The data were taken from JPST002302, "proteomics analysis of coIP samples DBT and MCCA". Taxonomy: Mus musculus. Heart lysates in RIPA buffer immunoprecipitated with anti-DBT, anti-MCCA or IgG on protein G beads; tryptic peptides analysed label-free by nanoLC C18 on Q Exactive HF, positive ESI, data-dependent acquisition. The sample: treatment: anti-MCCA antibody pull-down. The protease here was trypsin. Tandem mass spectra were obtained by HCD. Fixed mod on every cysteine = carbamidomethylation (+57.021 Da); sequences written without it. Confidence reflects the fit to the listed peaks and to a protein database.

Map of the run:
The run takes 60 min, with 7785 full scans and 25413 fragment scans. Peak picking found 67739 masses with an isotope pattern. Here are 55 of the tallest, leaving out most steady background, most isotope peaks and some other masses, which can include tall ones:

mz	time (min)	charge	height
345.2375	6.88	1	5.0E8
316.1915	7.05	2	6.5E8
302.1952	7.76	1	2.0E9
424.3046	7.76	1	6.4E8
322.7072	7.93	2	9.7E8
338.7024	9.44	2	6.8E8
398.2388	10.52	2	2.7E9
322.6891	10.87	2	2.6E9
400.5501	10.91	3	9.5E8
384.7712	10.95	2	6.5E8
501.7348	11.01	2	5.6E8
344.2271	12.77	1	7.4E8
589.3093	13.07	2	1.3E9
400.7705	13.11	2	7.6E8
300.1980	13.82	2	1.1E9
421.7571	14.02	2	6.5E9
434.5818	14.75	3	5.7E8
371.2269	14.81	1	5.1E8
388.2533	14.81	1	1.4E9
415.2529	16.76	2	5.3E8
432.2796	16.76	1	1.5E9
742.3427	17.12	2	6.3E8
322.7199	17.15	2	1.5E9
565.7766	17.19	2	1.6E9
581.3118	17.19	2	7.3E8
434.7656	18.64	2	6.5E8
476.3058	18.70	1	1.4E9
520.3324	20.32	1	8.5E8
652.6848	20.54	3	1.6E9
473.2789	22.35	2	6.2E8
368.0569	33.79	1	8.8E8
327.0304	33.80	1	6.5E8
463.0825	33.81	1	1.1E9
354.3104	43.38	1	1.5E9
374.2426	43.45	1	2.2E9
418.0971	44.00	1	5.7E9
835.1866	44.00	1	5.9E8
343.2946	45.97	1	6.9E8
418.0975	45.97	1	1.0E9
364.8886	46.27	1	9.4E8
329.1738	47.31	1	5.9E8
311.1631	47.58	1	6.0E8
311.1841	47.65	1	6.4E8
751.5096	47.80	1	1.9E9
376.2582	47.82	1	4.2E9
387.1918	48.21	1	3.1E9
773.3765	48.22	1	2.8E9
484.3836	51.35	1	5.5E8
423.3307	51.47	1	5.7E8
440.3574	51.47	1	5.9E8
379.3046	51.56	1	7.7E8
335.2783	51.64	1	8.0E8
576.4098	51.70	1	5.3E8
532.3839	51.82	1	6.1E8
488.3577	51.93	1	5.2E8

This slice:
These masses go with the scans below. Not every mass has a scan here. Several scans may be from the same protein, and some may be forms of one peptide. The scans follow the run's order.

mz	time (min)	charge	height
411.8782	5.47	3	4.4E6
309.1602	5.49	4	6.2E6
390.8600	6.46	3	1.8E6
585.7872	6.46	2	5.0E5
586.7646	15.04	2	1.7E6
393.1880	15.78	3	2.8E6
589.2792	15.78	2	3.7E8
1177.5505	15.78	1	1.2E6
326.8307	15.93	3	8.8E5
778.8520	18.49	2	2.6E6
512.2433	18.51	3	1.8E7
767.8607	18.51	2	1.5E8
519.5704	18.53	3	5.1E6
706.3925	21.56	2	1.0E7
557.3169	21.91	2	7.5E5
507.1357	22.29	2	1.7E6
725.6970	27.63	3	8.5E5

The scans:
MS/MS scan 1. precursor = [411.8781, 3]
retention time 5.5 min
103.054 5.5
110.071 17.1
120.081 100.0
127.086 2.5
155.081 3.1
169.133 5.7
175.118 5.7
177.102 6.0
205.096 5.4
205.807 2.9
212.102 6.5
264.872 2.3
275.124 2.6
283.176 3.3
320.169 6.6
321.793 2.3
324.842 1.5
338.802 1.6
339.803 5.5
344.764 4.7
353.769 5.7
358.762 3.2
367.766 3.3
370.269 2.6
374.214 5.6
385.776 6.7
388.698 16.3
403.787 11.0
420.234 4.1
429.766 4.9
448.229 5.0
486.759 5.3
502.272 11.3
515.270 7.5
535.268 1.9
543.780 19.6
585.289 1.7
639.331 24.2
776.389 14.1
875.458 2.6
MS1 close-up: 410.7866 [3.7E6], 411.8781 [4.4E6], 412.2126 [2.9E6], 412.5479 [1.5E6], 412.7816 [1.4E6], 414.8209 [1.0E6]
Peak assignments:
110.071  H immonium
120.081  F immonium
127.086  int. GP-CO
155.081  int. GP
175.118  y1
177.102  a2
205.096  b2
212.102  int. GGP
275.124  int. HH
320.169  y5²⁺
324.842  y8³⁺
374.214  y3
388.698  y6²⁺
486.759  y8²⁺
502.272  y4
515.270  y9²⁺
535.268  y10-NH3²⁺
543.780  y10²⁺
639.331  y5
776.389  y6
875.458  y7
Peptide call: FGGPVHHQAQR (prob. 0.99)
Source protein: ELAV-like protein 1 (Elavl1, P70372)

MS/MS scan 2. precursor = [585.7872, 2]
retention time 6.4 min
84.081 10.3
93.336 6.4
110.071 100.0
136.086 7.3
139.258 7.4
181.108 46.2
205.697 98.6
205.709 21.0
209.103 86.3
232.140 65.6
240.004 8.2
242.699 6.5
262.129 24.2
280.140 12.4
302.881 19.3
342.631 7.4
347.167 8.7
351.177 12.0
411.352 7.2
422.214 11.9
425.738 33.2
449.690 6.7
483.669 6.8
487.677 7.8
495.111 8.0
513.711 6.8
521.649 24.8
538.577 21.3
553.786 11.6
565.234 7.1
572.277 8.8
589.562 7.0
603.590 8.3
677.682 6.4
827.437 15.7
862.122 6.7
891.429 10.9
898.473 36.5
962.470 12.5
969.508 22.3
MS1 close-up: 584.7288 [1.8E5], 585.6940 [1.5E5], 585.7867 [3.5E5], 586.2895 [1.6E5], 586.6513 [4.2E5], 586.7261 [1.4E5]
Peak assignments:
110.071  H immonium
181.108  a2
209.103  b2
232.140  y2
262.129  b3-H2O
280.140  b3
347.167  y3
351.177  b4
422.214  b5
553.786  parent-CH4SO²⁺
565.234  y5
572.277  y6-CH4SO
827.437  y9-CH4SO
891.429  y9
898.473  y10-CH4SO
962.470  y10
969.508  y11-CH4SO
Peptide call: HAAAALAAM(ox)N(deam)GR (prob. 0.99)
Source protein: Cytotoxic granule associated RNA binding protein TIA1 (Tia1, P52912)

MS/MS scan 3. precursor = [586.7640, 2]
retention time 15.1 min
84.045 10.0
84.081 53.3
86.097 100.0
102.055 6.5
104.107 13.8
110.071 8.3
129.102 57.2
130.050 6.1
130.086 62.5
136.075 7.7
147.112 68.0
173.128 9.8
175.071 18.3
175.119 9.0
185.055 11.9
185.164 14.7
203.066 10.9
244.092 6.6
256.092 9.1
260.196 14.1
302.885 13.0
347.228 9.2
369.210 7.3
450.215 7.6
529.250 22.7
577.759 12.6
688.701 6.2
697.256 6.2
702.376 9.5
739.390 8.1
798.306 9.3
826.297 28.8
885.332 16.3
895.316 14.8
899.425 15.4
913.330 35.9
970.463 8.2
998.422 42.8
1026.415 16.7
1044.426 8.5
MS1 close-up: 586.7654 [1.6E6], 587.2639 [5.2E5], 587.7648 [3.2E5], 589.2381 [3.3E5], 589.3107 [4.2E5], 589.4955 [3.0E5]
Peak assignments:
84.045  Q-NH3 immonium
84.081  K-NH3 immonium
86.097  L/I immonium
129.102  y1-H2O
130.086  y1-NH3
147.112  y1
175.071  a2
185.055  b2-H2O
203.066  b2
256.092  b3-H2O
260.196  y2
347.228  y3
450.215  y7²⁺
529.250  y9²⁺
577.759  parent-H2O²⁺
739.390  y6
798.306  a7
826.297  b7
885.332  a8
895.316  b8-H2O
899.425  y7
913.330  b8
970.463  y8
998.422  a9
1026.415  b9
Peptide call: DSACQLESLK plus a sodium ion in place of a proton (+21.982 Da), site not determined (prob. 0.90)
Source protein: Ribonuclease inhibitor (Rnh1, Q91VI7)

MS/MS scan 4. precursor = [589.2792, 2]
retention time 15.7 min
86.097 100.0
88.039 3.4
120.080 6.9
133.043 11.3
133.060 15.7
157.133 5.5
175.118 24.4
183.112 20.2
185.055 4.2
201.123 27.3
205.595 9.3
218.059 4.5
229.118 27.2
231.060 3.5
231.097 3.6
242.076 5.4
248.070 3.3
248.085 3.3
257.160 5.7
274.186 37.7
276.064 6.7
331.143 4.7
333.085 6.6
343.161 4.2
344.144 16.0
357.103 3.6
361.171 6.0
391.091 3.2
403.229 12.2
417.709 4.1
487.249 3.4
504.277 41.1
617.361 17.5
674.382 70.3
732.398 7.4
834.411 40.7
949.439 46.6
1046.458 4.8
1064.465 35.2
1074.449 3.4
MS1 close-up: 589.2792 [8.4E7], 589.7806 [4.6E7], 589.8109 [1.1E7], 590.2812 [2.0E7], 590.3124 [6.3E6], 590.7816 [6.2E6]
Peak assignments:
86.097  L/I immonium
88.039  D immonium
133.043  C(cam) immonium
175.118  y1
201.123  a2
218.059  int. CG
229.118  b2
231.060  int. DD
231.097  int. TE
248.070  int. DC-CO
257.160  y2-NH3
274.186  y2
276.064  int. DC
331.143  int. CGL
333.085  int. DCG
344.144  b3
391.091  int. DDC
403.229  y3
417.709  y7²⁺
487.249  y4-NH3
504.277  y4
617.361  y5
674.382  y6
834.411  y7
949.439  y8
1046.458  y9-H2O
1064.465  y9
Peptide call: LDDCGLTEVR (prob. 0.99)
Source protein: Ribonuclease inhibitor (Rnh1, Q91VI7)

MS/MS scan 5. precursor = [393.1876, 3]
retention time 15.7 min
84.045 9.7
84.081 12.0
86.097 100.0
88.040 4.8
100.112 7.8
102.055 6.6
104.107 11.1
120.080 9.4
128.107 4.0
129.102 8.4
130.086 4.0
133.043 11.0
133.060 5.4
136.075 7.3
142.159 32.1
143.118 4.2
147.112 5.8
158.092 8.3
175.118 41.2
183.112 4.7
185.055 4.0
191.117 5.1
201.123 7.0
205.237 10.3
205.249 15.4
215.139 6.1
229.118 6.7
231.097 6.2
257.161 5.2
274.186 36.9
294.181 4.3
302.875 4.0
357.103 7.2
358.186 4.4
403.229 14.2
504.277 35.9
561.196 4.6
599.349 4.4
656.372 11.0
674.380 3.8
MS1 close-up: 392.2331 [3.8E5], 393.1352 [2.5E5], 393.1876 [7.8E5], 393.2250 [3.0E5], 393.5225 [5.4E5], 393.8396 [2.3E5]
Same neutral mass as scan 4, at another charge and at about the same time. Shared peaks include scan 4's b2, y1, y2, y3, y4 and y6.
Peak assignments:
84.045  E-H2O immonium
86.097  L/I immonium
88.040  D immonium
102.055  E immonium
133.043  C(cam) immonium
158.092  y1-NH3
175.118  y1
201.123  a2
215.139  int. LT
229.118  b2
231.097  int. TE
257.161  y2-NH3
274.186  y2
403.229  y3
504.277  y4
561.196  b5
599.349  y5-H2O
656.372  y6-H2O
674.380  y6
Peptide call: LDDCGLTEVR (prob. 0.99)
Source protein: Ribonuclease inhibitor (Rnh1, Q91VI7)

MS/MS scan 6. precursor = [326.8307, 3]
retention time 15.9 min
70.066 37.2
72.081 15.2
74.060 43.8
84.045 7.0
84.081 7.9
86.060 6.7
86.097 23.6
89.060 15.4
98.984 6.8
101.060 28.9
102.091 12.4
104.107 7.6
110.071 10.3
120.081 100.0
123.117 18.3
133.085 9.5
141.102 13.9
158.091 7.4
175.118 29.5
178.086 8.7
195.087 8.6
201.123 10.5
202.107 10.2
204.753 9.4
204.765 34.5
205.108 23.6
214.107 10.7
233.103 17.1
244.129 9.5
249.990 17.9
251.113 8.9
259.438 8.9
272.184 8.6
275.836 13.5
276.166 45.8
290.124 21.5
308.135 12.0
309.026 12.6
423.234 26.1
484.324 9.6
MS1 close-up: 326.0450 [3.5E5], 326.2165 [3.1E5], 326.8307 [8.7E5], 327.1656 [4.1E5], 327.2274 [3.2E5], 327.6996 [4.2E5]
Peak assignments:
74.060  T immonium
86.060  a1
110.071  H immonium
120.081  F immonium
158.091  y1-NH3
175.118  y1
233.103  b2-H2O
251.113  b2
276.166  y2
290.124  b3-H2O
308.135  b3
423.234  y3
Peptide call: (ac)-AHGFTFTR (prob. 0.85)
Source protein: Pyruvate dehydrogenase E1 component subunit alpha, somatic form, mitochondrial (Pdha1, P35486)

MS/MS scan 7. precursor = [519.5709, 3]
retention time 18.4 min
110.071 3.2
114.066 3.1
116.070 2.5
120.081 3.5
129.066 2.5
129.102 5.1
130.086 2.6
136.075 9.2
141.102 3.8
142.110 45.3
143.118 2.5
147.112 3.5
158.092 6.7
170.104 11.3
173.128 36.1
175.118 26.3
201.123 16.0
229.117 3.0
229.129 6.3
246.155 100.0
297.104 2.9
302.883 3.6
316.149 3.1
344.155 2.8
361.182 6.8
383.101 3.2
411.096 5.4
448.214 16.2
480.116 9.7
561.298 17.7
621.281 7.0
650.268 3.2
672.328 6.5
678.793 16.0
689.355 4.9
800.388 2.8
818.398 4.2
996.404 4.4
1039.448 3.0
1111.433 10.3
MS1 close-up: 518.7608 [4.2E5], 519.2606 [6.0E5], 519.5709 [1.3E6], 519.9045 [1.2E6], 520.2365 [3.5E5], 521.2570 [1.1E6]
Peak assignments:
158.092  y1-NH3
173.128  a2
175.118  y1
201.123  b2
229.117  int. LD
229.129  y2-NH3
246.155  y2
316.149  b3
344.155  y3-NH3
361.182  y3
448.214  y4
561.298  y5
621.281  y10²⁺
672.328  y6-NH3
678.793  y11²⁺
689.355  y6
996.404  b8
1111.433  y9-NH3
Peptide call: SLDIQCEQLSDAR + a sodium ion in place of a proton (+21.982 Da) (site open) (prob. 0.90)
Source protein: Ribonuclease inhibitor (Rnh1, Q91VI7)

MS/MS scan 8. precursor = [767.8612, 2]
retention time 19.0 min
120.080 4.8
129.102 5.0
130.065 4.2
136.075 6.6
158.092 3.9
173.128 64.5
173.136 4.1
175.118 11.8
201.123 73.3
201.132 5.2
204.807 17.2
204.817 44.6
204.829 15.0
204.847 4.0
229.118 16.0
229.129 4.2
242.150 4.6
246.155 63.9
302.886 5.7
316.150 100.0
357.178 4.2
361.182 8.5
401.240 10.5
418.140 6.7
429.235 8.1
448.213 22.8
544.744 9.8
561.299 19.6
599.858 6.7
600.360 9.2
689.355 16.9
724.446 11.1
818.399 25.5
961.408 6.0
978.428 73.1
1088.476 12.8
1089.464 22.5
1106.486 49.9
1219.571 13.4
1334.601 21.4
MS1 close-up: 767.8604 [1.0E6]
Compared with scan 7, the neutral mass is about 21.98 Da lighter. Shared peaks include that scan's b2, b3, y1, y2, y3, y4, y5 and y6.
Peak assignments:
158.092  y1-NH3
173.128  a2
175.118  y1
201.123  b2
229.118  int. LD
229.129  y2-NH3
242.150  int. IQ
246.155  y2
316.150  b3
357.178  int. DIQ
361.182  y3
401.240  a4
418.140  int. QCE
429.235  b4
448.213  y4
544.744  y9-H2O²⁺
561.299  y5
689.355  y6
818.399  y7
961.408  y8-NH3
978.428  y8
1088.476  y9-H2O
1089.464  y9-NH3
1106.486  y9
1219.571  y10
1334.601  y11
Peptide call: SLDIQCEQLSDAR (prob. 0.99)
Source protein: Ribonuclease inhibitor (Rnh1, Q91VI7)

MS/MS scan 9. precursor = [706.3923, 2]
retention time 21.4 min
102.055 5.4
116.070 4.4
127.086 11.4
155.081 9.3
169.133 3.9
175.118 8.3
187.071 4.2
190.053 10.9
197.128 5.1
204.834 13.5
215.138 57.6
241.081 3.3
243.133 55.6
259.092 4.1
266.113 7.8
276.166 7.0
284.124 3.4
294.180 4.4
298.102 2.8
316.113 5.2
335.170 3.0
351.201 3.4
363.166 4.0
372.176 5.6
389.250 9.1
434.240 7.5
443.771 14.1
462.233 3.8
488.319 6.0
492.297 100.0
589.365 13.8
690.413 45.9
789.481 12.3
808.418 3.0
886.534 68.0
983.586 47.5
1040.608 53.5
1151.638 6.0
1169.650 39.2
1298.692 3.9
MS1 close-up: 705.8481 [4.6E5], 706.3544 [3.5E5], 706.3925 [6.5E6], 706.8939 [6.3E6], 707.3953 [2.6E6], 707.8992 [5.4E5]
Peak assignments:
102.055  E immonium
127.086  int. GP-CO
155.081  int. GP
169.133  int. PV-CO
175.118  y1
187.071  int. EG
197.128  int. PV
215.138  a2
241.081  int. EE-H2O
243.133  b2
259.092  int. EE
266.113  int. EGP-H2O
276.166  y2
284.124  int. EGP
294.180  int. PPV
298.102  int. EEG-H2O
316.113  int. EEG
351.201  int. GPPV
372.176  b3
389.250  y3
443.771  y8²⁺
488.319  y4
492.297  y9²⁺
589.365  y5
690.413  y6
789.481  y7
886.534  y8
983.586  y9
1040.608  y10
1151.638  y11-H2O
1169.650  y11
1298.692  y12
Peptide call: LEEGPPVTTVLTR (prob. 0.99)
Source protein: Pyruvate dehydrogenase E1 component subunit alpha, somatic form, mitochondrial (Pdha1, P35486)

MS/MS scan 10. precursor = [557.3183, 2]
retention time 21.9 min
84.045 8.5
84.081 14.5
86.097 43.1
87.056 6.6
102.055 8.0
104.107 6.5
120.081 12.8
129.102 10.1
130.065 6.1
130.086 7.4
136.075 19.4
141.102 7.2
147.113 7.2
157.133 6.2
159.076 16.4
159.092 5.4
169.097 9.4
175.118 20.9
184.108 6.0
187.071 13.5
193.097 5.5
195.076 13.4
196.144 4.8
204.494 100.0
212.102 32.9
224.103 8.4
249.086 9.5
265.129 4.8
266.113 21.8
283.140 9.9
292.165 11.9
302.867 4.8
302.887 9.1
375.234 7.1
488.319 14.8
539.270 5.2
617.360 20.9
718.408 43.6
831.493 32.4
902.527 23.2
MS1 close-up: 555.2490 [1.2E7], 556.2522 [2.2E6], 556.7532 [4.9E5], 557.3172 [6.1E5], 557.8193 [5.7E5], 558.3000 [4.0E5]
Peak assignments:
84.045  E-H2O immonium
86.097  L/I immonium
87.056  a1
102.055  E immonium
141.102  int. PA-CO
169.097  int. PA
175.118  y1
184.108  a2
195.076  b2-NH3
212.102  b2
265.129  b3-H2O
266.113  b3-NH3
283.140  b3
375.234  y3
488.319  y4
617.360  y5
718.408  y6
831.493  y7
902.527  y8
Peptide call: NPALTELSLR (prob. 0.99)
Source protein: Ribonuclease inhibitor (Rnh1, Q91VI7)

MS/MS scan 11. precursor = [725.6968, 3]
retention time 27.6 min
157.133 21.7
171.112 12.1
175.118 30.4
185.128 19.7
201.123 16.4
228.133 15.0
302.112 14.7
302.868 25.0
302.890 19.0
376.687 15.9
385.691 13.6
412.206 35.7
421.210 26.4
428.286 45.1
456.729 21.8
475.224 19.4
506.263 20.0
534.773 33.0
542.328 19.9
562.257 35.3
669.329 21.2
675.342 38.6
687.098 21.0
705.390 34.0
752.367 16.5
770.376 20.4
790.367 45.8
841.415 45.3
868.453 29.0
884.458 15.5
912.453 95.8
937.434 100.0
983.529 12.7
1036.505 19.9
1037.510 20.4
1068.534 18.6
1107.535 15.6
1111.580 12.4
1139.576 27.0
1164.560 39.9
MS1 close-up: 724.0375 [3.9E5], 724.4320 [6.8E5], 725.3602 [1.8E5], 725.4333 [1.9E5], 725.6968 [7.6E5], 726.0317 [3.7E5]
Peak assignments:
171.112  int. AV
175.118  y1
201.123  int. IS
228.133  int. AVG
376.687  b8-H2O²⁺
385.691  b8²⁺
412.206  b9-H2O²⁺
421.210  b9²⁺
456.729  b10²⁺
475.224  y4
506.263  b11²⁺
534.773  b12²⁺
562.257  y5
669.329  b7
675.342  y6
752.367  b8-H2O
770.376  b8
790.367  y7
841.415  b9
884.458  a10
912.453  b10
937.434  y8
1036.505  y9
1037.510  y9 13C
1068.534  b12
1107.535  y10
1111.580  a13
1139.576  b13
1164.560  y11
Peptide call: (+26)-RGTGGVDTAAVGAVFDISNADR (prob. 0.75)
Source protein: Creatine kinase M-type (Ckm, P07310), if the peptide is right

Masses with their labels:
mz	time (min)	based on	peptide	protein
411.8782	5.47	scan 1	FGGPVHHQAQR	Elavl1
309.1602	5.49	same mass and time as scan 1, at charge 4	FGGPVHHQAQR	Elavl1
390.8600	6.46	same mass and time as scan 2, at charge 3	HAAAALAAM(ox)N(deam)GR	Tia1
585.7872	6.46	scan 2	HAAAALAAM(ox)N(deam)GR	Tia1
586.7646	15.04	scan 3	DSACQLESLK with a sodium ion in place of a proton (+21.982 Da); the site is not settled	Rnh1
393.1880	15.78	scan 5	LDDCGLTEVR	Rnh1
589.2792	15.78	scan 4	LDDCGLTEVR	Rnh1
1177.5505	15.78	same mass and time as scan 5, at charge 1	LDDCGLTEVR	Rnh1
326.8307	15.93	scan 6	(ac)-AHGFTFTR	Pdha1
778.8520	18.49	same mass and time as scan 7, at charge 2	SLDIQCEQLSDAR + a sodium ion in place of a proton (+21.982 Da) (site open)	Rnh1
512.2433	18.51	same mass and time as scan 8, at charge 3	SLDIQCEQLSDAR	Rnh1
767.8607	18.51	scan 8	SLDIQCEQLSDAR	Rnh1
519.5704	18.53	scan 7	SLDIQCEQLSDAR and a sodium ion in place of a proton (+21.982 Da), position not fixed by the fragments	Rnh1
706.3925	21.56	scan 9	LEEGPPVTTVLTR	Pdha1
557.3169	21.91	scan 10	NPALTELSLR	Rnh1
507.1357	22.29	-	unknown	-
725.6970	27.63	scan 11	(+26)-RGTGGVDTAAVGAVFDISNADR (uncertain)	Ckm, if the peptide is right

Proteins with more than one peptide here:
- Scans 3, 4, 5, 7, 8 and 10: 4 peptides of Ribonuclease inhibitor (Rnh1, Q91VI7). These scans cover residues 2-14, 30-39, 50-59 and 191-200 of its 456 residues.
- Scans 6 and 9: 2 peptides of Pyruvate dehydrogenase E1 component subunit alpha, somatic form, mitochondrial (Pdha1, P35486). These scans cover residues 46-58 and 120-127 of its 390 residues.